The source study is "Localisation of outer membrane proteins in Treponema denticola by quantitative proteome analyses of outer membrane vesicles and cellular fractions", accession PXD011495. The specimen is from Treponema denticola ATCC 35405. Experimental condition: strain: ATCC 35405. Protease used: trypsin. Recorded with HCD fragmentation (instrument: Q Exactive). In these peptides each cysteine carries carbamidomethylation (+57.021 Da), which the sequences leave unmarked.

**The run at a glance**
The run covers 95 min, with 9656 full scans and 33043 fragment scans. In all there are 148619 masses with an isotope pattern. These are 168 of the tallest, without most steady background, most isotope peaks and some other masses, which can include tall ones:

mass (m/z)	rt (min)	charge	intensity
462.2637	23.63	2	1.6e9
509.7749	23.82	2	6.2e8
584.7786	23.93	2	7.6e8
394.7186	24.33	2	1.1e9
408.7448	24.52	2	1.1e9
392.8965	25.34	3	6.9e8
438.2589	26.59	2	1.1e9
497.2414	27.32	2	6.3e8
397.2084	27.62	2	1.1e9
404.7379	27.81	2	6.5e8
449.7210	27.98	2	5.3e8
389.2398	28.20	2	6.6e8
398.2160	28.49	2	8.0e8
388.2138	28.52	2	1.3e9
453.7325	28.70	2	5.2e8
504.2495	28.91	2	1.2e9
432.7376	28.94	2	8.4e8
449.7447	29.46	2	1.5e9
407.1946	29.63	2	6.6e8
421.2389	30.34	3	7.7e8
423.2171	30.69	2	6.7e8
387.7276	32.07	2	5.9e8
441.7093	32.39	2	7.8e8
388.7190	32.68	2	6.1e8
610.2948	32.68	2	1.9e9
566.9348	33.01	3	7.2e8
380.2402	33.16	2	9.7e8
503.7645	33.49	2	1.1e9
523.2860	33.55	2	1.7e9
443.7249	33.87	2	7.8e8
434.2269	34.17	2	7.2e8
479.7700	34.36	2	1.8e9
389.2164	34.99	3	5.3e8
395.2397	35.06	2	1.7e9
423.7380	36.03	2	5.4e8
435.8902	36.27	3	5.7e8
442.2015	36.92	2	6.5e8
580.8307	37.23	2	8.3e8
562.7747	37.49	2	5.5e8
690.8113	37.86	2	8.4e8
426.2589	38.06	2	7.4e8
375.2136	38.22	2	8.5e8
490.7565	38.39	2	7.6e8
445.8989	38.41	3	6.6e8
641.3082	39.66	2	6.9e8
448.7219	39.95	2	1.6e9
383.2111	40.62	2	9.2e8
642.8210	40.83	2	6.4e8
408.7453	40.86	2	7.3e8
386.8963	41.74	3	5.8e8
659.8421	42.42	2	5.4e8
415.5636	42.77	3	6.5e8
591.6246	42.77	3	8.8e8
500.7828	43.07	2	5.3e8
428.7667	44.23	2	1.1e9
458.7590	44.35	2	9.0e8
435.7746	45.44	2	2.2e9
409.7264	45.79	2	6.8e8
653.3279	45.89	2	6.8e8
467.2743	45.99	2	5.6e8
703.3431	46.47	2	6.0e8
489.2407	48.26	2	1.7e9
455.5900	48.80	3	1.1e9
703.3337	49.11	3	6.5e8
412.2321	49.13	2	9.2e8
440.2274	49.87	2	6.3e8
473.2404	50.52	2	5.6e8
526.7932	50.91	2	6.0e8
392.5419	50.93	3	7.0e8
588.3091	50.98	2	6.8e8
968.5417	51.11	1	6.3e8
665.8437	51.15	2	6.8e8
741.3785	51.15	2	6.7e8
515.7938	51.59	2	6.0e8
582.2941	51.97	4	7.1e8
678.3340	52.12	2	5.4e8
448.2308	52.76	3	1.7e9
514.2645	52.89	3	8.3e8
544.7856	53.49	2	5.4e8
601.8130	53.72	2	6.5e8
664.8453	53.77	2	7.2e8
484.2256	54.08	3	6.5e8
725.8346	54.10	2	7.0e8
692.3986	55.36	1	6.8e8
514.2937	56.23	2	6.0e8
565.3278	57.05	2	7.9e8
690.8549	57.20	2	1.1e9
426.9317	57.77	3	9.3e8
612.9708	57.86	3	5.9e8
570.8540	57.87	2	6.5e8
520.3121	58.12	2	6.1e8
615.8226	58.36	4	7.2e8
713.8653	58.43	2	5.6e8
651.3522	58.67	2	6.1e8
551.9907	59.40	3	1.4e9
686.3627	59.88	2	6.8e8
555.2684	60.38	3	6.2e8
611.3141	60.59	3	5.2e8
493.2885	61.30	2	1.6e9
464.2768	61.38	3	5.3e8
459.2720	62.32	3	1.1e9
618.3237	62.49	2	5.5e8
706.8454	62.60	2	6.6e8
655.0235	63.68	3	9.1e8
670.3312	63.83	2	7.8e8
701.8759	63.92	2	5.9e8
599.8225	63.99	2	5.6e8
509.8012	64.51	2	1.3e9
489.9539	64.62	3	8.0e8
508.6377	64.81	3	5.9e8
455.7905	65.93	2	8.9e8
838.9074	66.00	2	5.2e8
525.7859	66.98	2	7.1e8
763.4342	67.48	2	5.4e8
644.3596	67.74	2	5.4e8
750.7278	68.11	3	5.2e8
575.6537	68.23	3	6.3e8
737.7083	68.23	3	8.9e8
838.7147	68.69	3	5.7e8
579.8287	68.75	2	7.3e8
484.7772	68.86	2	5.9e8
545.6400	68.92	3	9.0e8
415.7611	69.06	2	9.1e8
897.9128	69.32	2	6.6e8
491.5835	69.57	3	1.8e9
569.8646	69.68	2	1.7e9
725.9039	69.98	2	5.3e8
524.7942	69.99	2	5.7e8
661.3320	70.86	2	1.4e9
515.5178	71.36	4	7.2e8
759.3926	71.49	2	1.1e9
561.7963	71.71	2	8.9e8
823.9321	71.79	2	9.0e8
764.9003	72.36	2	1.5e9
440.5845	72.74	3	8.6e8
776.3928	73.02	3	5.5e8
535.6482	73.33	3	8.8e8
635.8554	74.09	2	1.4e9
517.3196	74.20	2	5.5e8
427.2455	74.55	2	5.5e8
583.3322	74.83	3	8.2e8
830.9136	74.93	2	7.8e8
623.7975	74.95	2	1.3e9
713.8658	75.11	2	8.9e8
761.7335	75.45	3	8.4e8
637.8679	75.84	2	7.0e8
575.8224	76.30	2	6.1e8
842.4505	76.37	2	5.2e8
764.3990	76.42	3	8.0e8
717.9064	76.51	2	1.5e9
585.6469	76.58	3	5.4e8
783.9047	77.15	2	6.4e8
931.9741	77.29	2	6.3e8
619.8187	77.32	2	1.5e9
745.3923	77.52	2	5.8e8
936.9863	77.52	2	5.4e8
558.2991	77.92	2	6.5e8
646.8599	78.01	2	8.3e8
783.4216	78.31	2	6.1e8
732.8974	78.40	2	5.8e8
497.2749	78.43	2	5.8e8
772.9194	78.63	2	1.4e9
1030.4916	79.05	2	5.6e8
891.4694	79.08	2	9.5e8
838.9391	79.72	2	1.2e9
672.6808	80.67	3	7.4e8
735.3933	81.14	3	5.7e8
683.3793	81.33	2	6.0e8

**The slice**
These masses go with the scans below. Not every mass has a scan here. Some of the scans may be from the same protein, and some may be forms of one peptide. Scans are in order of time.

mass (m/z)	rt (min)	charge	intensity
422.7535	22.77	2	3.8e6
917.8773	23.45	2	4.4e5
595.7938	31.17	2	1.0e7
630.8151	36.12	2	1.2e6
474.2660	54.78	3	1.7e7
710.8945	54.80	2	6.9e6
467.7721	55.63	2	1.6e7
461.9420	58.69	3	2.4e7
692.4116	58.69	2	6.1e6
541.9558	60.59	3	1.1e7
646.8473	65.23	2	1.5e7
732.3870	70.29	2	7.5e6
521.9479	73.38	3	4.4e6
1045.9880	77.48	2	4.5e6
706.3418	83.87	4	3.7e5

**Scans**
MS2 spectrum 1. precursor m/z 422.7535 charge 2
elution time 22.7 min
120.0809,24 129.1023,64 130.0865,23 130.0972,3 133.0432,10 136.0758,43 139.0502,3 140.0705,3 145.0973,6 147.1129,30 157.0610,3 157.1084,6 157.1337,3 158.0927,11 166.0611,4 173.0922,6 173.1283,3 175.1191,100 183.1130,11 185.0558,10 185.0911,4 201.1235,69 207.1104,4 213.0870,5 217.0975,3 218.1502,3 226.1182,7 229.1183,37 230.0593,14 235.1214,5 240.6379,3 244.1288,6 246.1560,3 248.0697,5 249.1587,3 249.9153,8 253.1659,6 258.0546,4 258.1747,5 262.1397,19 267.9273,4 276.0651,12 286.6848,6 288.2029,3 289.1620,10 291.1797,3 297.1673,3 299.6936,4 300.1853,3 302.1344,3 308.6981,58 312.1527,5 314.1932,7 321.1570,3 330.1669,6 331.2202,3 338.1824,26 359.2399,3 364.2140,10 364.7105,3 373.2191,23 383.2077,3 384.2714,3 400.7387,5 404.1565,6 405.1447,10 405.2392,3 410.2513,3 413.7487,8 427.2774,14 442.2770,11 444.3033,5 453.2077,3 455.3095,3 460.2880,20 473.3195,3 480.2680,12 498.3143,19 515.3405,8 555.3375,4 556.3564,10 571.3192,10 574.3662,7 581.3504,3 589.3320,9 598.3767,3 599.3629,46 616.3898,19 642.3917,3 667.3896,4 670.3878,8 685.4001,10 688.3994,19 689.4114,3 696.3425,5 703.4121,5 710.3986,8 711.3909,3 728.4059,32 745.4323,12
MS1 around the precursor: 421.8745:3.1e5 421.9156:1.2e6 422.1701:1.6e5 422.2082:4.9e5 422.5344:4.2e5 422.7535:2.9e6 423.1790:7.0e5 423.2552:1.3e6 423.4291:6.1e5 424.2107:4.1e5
Proposed peptide: VETALRR
Match confidence: 99%
From: Citrate lyase acyl carrier protein (citD, Q73M76)
Peak labels: int TA-CO 145.0973 | y(1)-H2O 157.1084 | y(1)-NH3 158.0927 | int TA 173.0922 | y(1) 175.1191 | a(2) 201.1235 | b(2) 229.1183 | y(4) 2+ 258.1747 | y(5)-H2O 2+ 299.6936 | y(5)-NH3 2+ 300.1853 | int ETA 302.1344 | y(5) 2+ 308.6981 | b(3)-H2O 312.1527 | y(2)-NH3 314.1932 | b(3) 330.1669 | y(2) 331.2202 | y(6)-H2O 2+ 364.2140 | y(6)-NH3 2+ 364.7105 | y(6) 2+ 373.2191 | parent-H2O 2+ 413.7487 | y(3)-NH3 427.2774 | int TALR 442.2770 | y(3) 444.3033 | y(4)-NH3 498.3143 | y(4) 515.3405 | y(5)-H2O 598.3767 | y(5)-NH3 599.3629 | y(5) 616.3898 | a(6) 642.3917 | b(6) 670.3878 | y(6)-NH3 728.4059 | y(6) 745.4323

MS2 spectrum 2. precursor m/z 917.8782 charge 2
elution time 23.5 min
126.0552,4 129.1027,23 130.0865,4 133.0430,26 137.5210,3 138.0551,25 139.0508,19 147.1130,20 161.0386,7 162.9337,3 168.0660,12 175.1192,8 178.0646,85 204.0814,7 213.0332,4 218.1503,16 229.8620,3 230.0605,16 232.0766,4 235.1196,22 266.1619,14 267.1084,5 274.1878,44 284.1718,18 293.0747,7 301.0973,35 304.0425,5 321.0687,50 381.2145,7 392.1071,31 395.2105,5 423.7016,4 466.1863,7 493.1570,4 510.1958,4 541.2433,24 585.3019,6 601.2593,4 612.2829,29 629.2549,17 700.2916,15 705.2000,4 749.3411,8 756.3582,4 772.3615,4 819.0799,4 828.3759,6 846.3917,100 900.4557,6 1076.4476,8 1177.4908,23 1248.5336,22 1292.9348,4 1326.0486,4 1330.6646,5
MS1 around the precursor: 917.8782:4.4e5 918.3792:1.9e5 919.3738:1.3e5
Proposed peptide: unknown

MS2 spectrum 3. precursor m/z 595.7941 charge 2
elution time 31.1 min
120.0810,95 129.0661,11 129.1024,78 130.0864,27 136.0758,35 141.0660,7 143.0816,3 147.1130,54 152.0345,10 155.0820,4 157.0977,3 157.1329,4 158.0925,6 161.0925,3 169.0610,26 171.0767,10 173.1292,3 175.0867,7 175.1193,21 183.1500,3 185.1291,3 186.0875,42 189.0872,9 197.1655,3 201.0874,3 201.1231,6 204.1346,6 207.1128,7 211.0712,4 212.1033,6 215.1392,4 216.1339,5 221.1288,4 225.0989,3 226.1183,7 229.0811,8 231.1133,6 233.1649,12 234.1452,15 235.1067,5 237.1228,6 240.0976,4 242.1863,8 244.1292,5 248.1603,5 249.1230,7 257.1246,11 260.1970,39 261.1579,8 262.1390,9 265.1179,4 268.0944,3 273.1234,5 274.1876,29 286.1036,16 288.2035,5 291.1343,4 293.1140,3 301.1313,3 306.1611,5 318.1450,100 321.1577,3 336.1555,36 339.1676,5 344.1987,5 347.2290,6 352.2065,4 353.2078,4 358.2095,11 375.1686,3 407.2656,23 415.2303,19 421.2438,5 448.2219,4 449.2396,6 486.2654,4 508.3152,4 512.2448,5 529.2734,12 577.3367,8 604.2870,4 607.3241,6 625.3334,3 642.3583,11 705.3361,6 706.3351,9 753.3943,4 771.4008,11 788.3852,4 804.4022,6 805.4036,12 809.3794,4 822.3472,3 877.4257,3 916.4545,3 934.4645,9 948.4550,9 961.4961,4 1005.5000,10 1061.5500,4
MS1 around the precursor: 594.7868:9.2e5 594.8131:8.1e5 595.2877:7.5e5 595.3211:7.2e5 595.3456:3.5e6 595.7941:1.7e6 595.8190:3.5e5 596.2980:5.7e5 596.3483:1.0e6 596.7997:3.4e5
Proposed peptide: GQAYELNGPNK
Match confidence: 99%
From: Outer membrane lipoprotein BamD-like domain-containing protein (TDE_1498, Q73ML0)
Peak labels: y(1)-H2O 129.1024 | y(1)-NH3 130.0864 | imm. Y 136.0758 | y(1) 147.1130 | a(2) 158.0925 | b(2)-NH3 169.0610 | b(2) 186.0875 | b(3)-NH3 240.0976 | y(2)-NH3 244.1292 | b(3) 257.1246 | y(2) 261.1579 | y(3) 358.2095 | y(4) 415.2303 | y(5)-NH3 512.2448 | y(5) 529.2734 | y(6)-NH3 625.3334 | y(6) 642.3583 | y(7)-H2O 753.3943 | y(7) 771.4008 | y(8)-H2O 916.4545 | y(8) 934.4645 | y(9) 1005.5000

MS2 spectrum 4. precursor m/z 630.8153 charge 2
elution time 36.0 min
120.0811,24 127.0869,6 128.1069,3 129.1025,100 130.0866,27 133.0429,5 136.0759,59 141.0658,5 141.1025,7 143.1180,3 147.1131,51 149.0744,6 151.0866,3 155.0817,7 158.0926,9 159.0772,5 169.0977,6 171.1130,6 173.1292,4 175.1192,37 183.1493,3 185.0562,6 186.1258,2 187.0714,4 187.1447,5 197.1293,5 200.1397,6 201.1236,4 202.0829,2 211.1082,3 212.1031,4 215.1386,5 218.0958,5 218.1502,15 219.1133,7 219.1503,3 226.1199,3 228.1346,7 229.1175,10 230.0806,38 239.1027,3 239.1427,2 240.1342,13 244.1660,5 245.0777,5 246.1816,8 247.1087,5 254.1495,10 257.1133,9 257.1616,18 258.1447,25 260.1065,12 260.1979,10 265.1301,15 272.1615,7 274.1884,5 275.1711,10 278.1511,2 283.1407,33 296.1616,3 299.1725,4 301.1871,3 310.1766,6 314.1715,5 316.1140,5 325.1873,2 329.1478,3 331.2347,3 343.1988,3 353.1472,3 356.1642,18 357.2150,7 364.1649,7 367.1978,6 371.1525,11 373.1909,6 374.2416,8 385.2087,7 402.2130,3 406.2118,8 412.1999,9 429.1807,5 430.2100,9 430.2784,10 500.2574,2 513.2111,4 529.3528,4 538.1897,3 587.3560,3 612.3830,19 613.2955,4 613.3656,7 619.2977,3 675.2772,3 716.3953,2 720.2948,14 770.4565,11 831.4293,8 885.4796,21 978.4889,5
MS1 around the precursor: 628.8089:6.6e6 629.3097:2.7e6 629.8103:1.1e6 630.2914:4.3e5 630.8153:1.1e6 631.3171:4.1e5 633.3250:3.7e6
Proposed peptide: no peptide assigned

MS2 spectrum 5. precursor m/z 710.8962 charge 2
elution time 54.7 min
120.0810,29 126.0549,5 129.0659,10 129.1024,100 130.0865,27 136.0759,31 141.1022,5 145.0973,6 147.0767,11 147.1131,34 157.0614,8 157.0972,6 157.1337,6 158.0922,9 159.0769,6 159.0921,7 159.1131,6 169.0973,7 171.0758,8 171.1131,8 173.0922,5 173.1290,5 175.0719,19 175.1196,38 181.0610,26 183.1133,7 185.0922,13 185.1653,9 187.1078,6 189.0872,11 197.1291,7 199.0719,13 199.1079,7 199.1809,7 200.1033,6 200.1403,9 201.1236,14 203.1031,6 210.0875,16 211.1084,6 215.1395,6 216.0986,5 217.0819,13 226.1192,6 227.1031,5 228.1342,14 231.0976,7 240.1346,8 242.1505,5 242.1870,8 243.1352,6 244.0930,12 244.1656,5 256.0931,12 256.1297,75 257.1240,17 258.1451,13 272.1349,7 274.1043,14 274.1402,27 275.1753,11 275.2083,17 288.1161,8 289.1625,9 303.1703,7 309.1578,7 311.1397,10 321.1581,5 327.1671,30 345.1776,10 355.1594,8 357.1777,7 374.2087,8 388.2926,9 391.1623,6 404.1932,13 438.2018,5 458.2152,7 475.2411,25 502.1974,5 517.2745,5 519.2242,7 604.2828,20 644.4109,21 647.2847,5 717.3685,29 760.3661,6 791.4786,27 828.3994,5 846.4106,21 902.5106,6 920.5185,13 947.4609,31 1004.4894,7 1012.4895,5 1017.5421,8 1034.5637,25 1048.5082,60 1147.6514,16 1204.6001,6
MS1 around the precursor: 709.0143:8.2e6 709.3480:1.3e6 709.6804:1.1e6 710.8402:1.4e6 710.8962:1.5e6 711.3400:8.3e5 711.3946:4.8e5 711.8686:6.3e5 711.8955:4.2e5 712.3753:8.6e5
Proposed peptide: SSVLNEFGAQIKK
Match confidence: 99%
From: Citrate lyase acyl carrier protein (citD, Q73M76)
Peak labels: imm. F 120.0810 | y(1)-H2O 129.1024 | y(1)-NH3 130.0865 | a(2) 147.0767 | y(1) 147.1131 | b(2)-H2O 157.0614 | b(2) 175.0719 | b(3)-H2O 256.1297 | int GAQ 257.1240 | b(3) 274.1402 | y(2) 275.2083 | int LNE 357.1777 | y(3) 388.2926 | int NEF 391.1623 | int FGAQ 404.1932 | y(6) 644.4109 | y(7) 791.4786 | y(8)-H2O 902.5106 | y(8) 920.5185 | y(9)-NH3 1017.5421 | y(9) 1034.5637 | y(10) 1147.6514

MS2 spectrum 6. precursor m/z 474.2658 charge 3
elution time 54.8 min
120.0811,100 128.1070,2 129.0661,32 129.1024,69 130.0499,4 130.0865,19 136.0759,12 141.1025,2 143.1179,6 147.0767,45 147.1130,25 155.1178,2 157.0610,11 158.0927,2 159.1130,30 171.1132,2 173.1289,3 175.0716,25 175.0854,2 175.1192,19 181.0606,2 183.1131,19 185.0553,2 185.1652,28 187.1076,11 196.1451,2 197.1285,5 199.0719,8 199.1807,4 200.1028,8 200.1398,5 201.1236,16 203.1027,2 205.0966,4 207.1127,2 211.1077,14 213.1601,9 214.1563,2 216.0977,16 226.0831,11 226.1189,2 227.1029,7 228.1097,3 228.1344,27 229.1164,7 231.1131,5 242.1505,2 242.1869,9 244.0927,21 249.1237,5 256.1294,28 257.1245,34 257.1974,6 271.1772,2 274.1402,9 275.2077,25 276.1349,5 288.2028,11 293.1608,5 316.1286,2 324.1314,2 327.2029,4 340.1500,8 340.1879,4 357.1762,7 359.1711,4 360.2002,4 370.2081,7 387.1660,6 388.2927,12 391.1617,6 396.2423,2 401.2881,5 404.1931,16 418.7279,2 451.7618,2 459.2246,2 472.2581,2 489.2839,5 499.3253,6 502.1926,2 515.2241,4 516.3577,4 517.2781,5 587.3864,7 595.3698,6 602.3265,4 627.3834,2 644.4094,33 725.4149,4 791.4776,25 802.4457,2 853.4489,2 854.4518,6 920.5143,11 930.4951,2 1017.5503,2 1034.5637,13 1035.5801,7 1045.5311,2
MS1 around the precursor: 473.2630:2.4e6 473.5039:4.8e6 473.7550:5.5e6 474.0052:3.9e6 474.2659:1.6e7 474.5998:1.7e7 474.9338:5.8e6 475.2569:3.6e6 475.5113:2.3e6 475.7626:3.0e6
The same neutral mass as scan 5, in a different charge state and at about the same time. Shared peaks include that scan's b(3), y(1), y(2), y(3), y(6), y(7), y(8) and y(9).
Proposed peptide: SSVLNEFGAQIKK
Match confidence: 99%
From: Citrate lyase acyl carrier protein (citD, Q73M76)
Peak labels: imm. F 120.0811 | y(1)-H2O 129.1024 | y(1)-NH3 130.0865 | a(2) 147.0767 | y(1) 147.1130 | b(2)-H2O 157.0610 | b(2) 175.0716 | b(3)-H2O 256.1294 | int GAQ 257.1245 | y(2)-H2O 257.1974 | b(3) 274.1402 | y(2) 275.2077 | int FGA 276.1349 | int VLN 327.2029 | int LNE 357.1762 | int GAQI 370.2081 | y(3) 388.2927 | int NEF 391.1617 | y(7) 2+ 396.2423 | int FGAQ 404.1931 | y(8)-H2O 2+ 451.7618 | y(4)-NH3 499.3253 | y(5) 587.3864 | y(6)-NH3 627.3834 | y(6) 644.4094 | y(7) 791.4776 | y(8) 920.5143 | y(9) 1034.5637

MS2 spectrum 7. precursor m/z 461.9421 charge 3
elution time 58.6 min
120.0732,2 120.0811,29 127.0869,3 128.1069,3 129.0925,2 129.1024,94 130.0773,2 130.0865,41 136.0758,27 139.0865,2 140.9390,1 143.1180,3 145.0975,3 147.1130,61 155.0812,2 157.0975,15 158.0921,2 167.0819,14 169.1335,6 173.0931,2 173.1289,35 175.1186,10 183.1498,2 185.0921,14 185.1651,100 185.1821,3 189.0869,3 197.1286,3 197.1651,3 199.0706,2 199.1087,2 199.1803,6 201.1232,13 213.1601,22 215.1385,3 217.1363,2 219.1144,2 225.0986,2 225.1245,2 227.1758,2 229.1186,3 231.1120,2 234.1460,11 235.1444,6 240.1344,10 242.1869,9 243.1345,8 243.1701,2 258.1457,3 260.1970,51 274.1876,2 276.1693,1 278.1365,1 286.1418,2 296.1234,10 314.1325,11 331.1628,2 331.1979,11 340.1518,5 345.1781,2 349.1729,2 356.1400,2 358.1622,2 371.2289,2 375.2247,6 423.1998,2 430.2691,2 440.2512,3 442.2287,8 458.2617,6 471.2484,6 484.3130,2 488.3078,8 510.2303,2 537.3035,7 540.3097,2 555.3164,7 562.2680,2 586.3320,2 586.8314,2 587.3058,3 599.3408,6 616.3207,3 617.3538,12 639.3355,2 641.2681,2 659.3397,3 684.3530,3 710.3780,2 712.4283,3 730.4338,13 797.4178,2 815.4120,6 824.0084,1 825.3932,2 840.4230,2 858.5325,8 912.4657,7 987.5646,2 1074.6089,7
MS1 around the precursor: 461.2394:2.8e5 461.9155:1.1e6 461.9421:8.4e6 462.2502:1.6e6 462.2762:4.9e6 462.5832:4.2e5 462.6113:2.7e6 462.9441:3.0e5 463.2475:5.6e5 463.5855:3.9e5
Proposed peptide: IVPSEKLELDLK
Match confidence: 99%
From: Citrate lyase acyl carrier protein (citD, Q73M76)
Peak labels: y(1)-H2O 129.1024 | y(1)-NH3 130.0865 | y(1) 147.1130 | int PS-CO 157.0975 | int PS-H2O 167.0819 | int VP-CO 169.1335 | int PS 185.0921 | a(2) 185.1651 | int VP 197.1286 | int LD-CO 201.1232 | b(2) 213.1601 | int LE-CO 215.1385 | int LE-H2O 225.1245 | int LD 229.1186 | int EK-H2O 240.1344 | y(2)-H2O 242.1869 | int LE 243.1345 | y(2)-NH3 243.1701 | int EK 258.1457 | y(2) 260.1970 | int PSE-H2O 296.1234 | int PSE 314.1325 | int ELD-H2O 340.1518 | int SEK 345.1781 | int ELD 358.1622 | int EKL 371.2289 | y(3) 375.2247 | b(8)-NH3 2+ 440.2512 | int PSEK 442.2287 | int SEKL 458.2617 | int LELD 471.2484 | int KLEL 484.3130 | y(4) 488.3078 | int PSEKL 555.3164 | y(10) 2+ 586.3320 | y(10) 2+ 13C 586.8314 | y(5)-H2O 599.3408 | y(5) 617.3538 | int PSEKLE 684.3530 | y(6)-H2O 712.4283 | y(6) 730.4338 | y(7) 858.5325 | y(8) 987.5646 | y(9) 1074.6089

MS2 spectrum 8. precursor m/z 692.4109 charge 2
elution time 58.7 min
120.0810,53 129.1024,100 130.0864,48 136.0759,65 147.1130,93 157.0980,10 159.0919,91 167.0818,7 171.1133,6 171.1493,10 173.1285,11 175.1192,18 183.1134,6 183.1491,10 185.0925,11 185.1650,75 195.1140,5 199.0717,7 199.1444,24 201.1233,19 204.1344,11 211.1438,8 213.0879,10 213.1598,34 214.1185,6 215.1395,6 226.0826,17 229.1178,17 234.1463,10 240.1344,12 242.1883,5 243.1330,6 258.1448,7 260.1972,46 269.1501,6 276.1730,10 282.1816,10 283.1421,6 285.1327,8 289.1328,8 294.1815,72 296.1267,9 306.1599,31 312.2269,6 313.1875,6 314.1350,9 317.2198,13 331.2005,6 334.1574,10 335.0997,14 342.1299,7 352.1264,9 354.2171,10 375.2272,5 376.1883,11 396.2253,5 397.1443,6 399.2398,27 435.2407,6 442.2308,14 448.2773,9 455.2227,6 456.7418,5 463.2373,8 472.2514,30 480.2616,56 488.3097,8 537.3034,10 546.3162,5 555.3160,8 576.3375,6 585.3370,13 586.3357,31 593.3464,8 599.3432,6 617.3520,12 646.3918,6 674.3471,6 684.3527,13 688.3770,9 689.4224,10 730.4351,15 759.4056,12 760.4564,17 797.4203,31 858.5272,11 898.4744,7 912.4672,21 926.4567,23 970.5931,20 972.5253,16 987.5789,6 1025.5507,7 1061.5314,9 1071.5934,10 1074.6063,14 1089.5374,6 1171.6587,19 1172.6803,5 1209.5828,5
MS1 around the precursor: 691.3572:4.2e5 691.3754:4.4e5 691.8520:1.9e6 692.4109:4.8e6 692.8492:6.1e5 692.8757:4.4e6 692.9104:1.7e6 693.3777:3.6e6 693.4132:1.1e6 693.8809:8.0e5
Same neutral mass as scan 7, at another charge and at about the same time. The peaks in common include that scan's y(3), y(4), y(5), y(6), y(7), y(8), y(9) and y(10) 2+.
Proposed peptide: IVPSEKLELDLK
Match confidence: 99%
From: Citrate lyase acyl carrier protein (citD, Q73M76)
Peak labels: y(1)-H2O 129.1024 | y(1)-NH3 130.0864 | y(1) 147.1130 | a(2) 185.1650 | b(2) 213.1598 | y(2)-H2O 242.1883 | y(2) 260.1972 | int PSE-H2O 296.1267 | int PSE 314.1350 | y(3) 375.2272 | int PSEK 442.2308 | y(4) 488.3097 | int PSEKL 555.3160 | y(10) 2+ 586.3357 | y(5)-H2O 599.3432 | y(5) 617.3520 | int PSEKLE 684.3527 | y(6) 730.4351 | y(7) 858.5272 | y(8) 987.5789 | y(9) 1074.6063 | y(10) 1171.6587
Looks chimeric with: ENGNPLALQTLSK/2 at m/z 692.87, with y(2) 234.1463 | y(4) 448.2773 | y(5) 576.3375 | y(6) 689.4224 | y(7) 760.4564 | y(9) 970.5931

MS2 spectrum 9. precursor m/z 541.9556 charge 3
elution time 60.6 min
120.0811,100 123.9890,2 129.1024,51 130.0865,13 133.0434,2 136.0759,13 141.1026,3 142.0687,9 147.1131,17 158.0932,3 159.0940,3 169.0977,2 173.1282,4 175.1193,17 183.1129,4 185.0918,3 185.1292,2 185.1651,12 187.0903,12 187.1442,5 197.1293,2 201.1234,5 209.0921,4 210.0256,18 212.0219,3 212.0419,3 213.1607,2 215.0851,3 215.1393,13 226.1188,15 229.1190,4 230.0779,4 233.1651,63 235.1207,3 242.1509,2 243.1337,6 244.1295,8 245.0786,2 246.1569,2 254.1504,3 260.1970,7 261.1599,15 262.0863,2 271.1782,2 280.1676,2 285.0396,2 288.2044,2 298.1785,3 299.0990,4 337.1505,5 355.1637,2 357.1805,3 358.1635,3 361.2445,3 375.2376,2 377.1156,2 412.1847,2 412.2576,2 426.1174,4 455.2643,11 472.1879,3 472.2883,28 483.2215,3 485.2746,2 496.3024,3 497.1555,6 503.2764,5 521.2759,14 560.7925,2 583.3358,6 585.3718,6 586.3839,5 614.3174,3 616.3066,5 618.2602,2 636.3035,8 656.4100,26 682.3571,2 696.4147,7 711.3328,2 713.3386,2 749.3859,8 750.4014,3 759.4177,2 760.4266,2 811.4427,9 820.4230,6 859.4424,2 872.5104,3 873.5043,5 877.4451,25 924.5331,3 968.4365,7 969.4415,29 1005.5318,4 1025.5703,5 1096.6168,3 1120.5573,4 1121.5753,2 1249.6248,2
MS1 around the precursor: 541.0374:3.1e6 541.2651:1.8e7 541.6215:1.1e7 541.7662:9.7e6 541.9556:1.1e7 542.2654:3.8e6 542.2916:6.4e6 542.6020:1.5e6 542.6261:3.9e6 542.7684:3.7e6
Proposed peptide: LFIEDKGALDCTIK selected as M+1
Match confidence: 99%
From: Citrate lyase acyl carrier protein (citD, Q73M76)
Peak labels: imm. F 120.0811 | y(1)-H2O 129.1024 | y(1)-NH3 130.0865 | imm. C(cam) 133.0434 | y(1) 147.1131 | a(2) 233.1651 | int GAL 242.1509 | y(2) 260.1970 | b(2) 261.1599 | int IED 358.1635 | y(3) 361.2445 | int DCT 377.1156 | b(4)-H2O 485.2746 | y(4) 521.2759 | y(10) 2+ 560.7925 | y(11)-H2O 2+ 616.3066 | y(5) 636.3035 | y(6) 749.3859 | y(7) 820.4230 | y(8)-H2O 859.4424 | y(8) 877.4451 | y(9) 1005.5318 | y(10) 1120.5573

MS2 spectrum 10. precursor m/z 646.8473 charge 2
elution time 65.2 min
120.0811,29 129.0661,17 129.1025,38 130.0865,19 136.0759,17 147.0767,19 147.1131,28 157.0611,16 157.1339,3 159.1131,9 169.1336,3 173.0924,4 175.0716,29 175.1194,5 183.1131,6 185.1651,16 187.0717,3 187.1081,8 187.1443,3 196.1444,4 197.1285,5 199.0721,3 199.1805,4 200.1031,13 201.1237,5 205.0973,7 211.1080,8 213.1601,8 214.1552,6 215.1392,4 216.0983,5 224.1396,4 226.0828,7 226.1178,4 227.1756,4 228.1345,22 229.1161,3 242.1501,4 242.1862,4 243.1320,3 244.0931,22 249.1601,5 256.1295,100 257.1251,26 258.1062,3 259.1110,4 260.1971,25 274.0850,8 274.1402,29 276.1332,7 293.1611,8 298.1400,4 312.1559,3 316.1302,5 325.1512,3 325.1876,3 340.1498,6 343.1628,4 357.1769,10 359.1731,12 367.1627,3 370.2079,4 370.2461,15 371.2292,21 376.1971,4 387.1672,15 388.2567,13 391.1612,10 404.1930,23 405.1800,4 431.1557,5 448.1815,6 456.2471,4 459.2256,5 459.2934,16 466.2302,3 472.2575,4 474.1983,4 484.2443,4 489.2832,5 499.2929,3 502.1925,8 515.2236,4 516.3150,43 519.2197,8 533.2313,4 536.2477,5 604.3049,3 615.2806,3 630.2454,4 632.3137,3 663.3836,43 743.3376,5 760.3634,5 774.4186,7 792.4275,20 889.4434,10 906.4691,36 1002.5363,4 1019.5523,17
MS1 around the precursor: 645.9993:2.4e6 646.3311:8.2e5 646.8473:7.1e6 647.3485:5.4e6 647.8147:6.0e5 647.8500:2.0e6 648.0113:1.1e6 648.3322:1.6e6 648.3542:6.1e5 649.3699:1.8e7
Compared with scan 6, this peptide measures about 128.10 Da lighter. The peaks in common include that scan's b(2), b(3) and y(1). Shifted by that mass: that scan's y(3) to 260.1971 (y(2) here), y(5) to 459.2934 (y(4) here), y(6) to 516.3150 (y(5) here), y(7) to 663.3836 (y(6) here), y(8) to 792.4275 (y(7) here).
Proposed peptide: SSVLNEFGAQIK
Match confidence: 99%
From: Citrate lyase acyl carrier protein (citD, Q73M76)
Peak labels: imm. F 120.0811 | int GA 129.0661 | y(1)-H2O 129.1025 | y(1)-NH3 130.0865 | a(2) 147.0767 | y(1) 147.1131 | b(2)-H2O 157.0611 | int SV-CO 159.1131 | b(2) 175.0716 | int VL-CO 185.1651 | int SV 187.1081 | int AQ 200.1031 | int FG 205.0973 | int VL 213.1601 | int QI-CO 214.1552 | int NE-CO 216.0983 | int NE-H2O 226.0828 | int LN 228.1345 | int QI 242.1501 | y(2)-H2O 242.1862 | int NE 244.0931 | b(3)-H2O 256.1295 | int GAQ 257.1251 | y(2) 260.1971 | b(3) 274.1402 | int FGA 276.1332 | int LNE 357.1769 | int GAQI 370.2079 | y(3)-H2O 370.2461 | y(3)-NH3 371.2292 | y(3) 388.2567 | int NEF 391.1612 | int FGAQ 404.1930 | int EFGA 405.1800 | int NEFG 448.1815 | int VLNE 456.2471 | y(4) 459.2934 | b(5)-NH3 484.2443 | y(5)-NH3 499.2929 | y(5) 516.3150 | y(6) 663.3836 | y(7)-H2O 774.4186 | y(7) 792.4275 | y(8)-NH3 889.4434 | y(8) 906.4691 | y(9)-NH3 1002.5363 | y(9) 1019.5523

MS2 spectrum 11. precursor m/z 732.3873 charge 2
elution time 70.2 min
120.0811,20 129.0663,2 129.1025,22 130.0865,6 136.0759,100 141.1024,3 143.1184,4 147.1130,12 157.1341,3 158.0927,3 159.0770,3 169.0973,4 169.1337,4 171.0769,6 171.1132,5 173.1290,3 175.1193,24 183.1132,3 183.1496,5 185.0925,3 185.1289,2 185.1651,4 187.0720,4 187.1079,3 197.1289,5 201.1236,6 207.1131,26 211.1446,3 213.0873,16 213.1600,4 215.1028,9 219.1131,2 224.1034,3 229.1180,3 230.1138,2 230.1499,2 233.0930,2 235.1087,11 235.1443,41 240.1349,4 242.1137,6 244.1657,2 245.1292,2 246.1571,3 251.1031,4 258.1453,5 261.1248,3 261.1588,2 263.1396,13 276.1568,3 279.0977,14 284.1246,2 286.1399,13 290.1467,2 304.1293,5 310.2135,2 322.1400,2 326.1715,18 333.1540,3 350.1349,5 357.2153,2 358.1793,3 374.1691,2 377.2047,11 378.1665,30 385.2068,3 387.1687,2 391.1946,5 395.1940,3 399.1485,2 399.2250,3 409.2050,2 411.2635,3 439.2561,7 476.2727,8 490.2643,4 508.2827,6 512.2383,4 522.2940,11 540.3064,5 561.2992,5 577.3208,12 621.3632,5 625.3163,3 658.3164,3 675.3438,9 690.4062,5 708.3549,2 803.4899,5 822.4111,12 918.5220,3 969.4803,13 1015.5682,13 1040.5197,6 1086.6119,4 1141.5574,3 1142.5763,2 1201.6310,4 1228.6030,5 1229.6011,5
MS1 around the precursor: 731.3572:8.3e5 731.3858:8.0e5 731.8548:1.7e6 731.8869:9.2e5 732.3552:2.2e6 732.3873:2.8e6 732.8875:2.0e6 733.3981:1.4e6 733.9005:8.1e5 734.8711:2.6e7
Proposed peptide: VYDAPDLLTVTEK
Match confidence: 99%
From: Outer membrane lipoprotein BamD-like domain-containing protein (TDE_1498, Q73ML0)
Peak labels: y(1)-H2O 129.1025 | y(1)-NH3 130.0865 | imm. Y 136.0759 | y(1) 147.1130 | a(2) 235.1443 | b(2)-H2O 245.1292 | y(2)-H2O 258.1453 | b(2) 263.1396 | y(2) 276.1568 | int DAP 284.1246 | int PDL 326.1715 | int YDA 350.1349 | y(3) 377.2047 | b(3) 378.1665 | int PDLL 439.2561 | y(4) 476.2727 | y(9) 2+ 508.2827 | int PDLLT 540.3064 | y(5) 577.3208 | y(6) 690.4062 | y(7) 803.4899 | y(8) 918.5220 | y(9) 1015.5682 | y(10) 1086.6119 | y(11) 1201.6310

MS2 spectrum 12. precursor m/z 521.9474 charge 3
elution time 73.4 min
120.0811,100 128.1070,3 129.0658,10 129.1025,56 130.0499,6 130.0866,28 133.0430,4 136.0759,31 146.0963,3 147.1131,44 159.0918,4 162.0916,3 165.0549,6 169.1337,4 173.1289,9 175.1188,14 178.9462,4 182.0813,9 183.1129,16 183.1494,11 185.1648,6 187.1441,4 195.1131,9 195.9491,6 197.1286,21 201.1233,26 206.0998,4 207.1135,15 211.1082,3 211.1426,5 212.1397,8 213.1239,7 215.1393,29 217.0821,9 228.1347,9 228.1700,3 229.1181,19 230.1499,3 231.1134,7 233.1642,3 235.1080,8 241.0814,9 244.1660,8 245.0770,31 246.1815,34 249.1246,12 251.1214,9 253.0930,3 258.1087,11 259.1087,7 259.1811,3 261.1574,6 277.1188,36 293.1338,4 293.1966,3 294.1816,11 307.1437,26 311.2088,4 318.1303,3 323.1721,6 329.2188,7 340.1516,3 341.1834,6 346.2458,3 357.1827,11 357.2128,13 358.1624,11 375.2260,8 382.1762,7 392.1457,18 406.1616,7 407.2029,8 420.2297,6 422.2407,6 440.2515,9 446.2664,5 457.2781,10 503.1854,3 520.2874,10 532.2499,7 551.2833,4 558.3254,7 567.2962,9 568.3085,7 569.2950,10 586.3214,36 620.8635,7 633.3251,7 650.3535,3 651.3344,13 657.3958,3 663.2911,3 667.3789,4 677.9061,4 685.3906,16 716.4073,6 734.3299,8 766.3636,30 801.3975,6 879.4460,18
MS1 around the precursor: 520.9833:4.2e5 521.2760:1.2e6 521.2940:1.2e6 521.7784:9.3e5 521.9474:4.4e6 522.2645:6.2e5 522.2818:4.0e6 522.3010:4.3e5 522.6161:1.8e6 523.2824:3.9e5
Proposed peptide: KTVQEVLDEFEVK
Match confidence: 99%
From: Citrate lyase acyl carrier protein (citD, Q73M76)
Peak labels: imm. F 120.0811 | y(1)-H2O 129.1025 | y(1)-NH3 130.0866 | y(1) 147.1131 | b(2)-H2O 212.1397 | b(2)-NH3 213.1239 | y(2)-H2O 228.1700 | b(2) 230.1499 | y(2) 246.1815 | b(3)-H2O 311.2088 | b(3) 329.2188 | int LDE-H2O 340.1516 | y(3)-H2O 357.2128 | int LDE 358.1624 | y(3) 375.2260 | int DEF 392.1457 | int EFE 406.1616 | b(4)-NH3 440.2515 | b(4) 457.2781 | a(5) 558.3254 | b(5)-H2O 568.3085 | b(5)-NH3 569.2950 | b(5) 586.3214 | y(5)-H2O 633.3251 | y(5) 651.3344 | a(6) 657.3958 | b(6)-H2O 667.3789 | b(6) 685.3906 | y(6) 766.3636 | y(7) 879.4460

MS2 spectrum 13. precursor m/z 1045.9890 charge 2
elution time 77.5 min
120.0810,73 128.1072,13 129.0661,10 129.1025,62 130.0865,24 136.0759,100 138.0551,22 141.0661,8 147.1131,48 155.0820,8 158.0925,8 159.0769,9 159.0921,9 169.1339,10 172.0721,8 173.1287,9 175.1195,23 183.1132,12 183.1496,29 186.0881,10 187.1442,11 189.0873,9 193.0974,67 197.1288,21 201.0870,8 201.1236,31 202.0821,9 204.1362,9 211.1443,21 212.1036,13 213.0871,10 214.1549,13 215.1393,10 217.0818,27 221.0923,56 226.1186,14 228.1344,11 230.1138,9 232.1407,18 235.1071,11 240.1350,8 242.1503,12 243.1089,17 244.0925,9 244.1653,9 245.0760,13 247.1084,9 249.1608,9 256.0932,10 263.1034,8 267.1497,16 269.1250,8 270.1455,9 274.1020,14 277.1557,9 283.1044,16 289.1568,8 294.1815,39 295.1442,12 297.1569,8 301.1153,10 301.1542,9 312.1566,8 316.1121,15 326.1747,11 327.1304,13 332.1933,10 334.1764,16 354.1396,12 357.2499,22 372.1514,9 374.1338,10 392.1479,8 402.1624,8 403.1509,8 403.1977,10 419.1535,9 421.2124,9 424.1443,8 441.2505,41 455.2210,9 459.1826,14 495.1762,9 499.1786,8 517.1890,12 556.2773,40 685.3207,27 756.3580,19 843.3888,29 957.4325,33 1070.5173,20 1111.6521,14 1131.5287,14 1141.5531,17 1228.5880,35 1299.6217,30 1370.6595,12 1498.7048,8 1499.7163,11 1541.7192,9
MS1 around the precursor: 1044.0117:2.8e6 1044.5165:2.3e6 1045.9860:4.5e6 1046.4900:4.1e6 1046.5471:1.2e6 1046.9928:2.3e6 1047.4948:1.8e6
Proposed peptide: GYISEGNAASALNSAEDFFK
Match confidence: 99%
From: Outer membrane lipoprotein BamD-like domain-containing protein (TDE_1498, Q73ML0)
Peak labels: imm. F 120.0810 | y(1)-H2O 129.1025 | y(1)-NH3 130.0865 | imm. Y 136.0759 | int AS-H2O 141.0661 | y(1) 147.1131 | int NA-CO 158.0925 | int AS 159.0769 | int GN 172.0721 | int IS-CO 173.1287 | int IS-H2O 183.1132 | int NA 186.0881 | int SE-CO 189.0873 | a(2) 193.0974 | int AE 201.0870 | int IS 201.1236 | int NS 202.0821 | int AAS-H2O 212.1036 | int SE 217.0818 | b(2) 221.0923 | int LN 228.1344 | int AAS 230.1138 | int DF-CO 235.1071 | int GNA 243.1089 | int ED 245.0760 | int SEG-H2O 256.0932 | int DF 263.1034 | int FF-CO 267.1497 | int SEG 274.1020 | y(2)-NH3 277.1557 | int EGN-H2O 283.1044 | y(2) 294.1815 | int FF 295.1442 | int EGN 301.1153 | int AED 316.1121 | b(3) 334.1764 | int EGNA 372.1514 | int EDF-H2O 374.1338 | int EDF 392.1479 | int NSAE 402.1624 | b(4)-H2O 403.1977 | b(4) 421.2124 | y(3) 441.2505 | y(4) 556.2773 | y(5) 685.3207 | y(6) 756.3580 | y(7) 843.3888 | y(8) 957.4325 | y(9) 1070.5173 | y(10) 1141.5531 | y(11) 1228.5880 | y(12) 1299.6217 | y(13) 1370.6595 | y(15) 1541.7192

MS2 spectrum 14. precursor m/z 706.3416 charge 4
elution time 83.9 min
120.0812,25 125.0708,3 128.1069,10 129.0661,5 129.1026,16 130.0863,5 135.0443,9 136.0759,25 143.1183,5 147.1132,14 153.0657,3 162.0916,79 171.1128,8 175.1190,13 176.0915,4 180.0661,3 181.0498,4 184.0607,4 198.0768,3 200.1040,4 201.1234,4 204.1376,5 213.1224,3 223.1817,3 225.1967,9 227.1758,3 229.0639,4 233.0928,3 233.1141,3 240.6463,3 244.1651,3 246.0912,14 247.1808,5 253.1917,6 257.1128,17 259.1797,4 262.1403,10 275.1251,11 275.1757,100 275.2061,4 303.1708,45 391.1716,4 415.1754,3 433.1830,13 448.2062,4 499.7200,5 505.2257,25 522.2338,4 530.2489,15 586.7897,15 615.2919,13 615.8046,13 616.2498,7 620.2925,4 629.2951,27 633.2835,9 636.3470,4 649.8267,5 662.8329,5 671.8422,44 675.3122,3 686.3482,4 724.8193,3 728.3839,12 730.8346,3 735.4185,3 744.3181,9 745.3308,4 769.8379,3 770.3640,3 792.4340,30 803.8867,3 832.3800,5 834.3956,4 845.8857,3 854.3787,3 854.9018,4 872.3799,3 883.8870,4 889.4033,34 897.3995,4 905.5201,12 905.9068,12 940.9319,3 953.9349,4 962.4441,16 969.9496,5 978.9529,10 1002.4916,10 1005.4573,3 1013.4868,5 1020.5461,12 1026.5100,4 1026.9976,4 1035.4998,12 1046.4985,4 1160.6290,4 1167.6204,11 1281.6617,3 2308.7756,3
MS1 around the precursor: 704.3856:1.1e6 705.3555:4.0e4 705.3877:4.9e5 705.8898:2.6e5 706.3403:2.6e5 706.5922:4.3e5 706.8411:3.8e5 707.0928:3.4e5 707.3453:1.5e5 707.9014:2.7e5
Proposed peptide: unknown

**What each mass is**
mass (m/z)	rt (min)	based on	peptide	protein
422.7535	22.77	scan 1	VETALRR	citD
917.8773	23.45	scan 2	unknown	-
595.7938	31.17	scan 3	GQAYELNGPNK	Outer membrane lipoprotein BamD-like domain-containing protein (Q73ML0)
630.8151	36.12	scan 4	unknown	-
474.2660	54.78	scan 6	SSVLNEFGAQIKK	citD
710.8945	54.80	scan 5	SSVLNEFGAQIKK	citD
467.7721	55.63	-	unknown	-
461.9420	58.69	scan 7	IVPSEKLELDLK	citD
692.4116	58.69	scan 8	IVPSEKLELDLK	citD
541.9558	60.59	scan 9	LFIEDKGALDCTIK selected as M+1	citD
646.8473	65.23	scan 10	SSVLNEFGAQIK	citD
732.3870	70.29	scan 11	VYDAPDLLTVTEK	Outer membrane lipoprotein BamD-like domain-containing protein (Q73ML0)
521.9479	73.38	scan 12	KTVQEVLDEFEVK	citD
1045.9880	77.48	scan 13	GYISEGNAASALNSAEDFFK	Outer membrane lipoprotein BamD-like domain-containing protein (Q73ML0)
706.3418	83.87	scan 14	unknown	-

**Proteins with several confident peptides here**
- Scans 1, 5, 6, 7, 8, 9, 10 and 12: 6 peptides of Citrate lyase acyl carrier protein (citD, Q73M76). These scans cover residues 21-57, 61-74 and 77-83 of its 87 residues.
- Scans 3, 11 and 13: 3 peptides of Outer membrane lipoprotein BamD-like domain-containing protein (TDE_1498, Q73ML0). These scans cover residues 384-396, 418-437 and 451-461 of its 501 residues.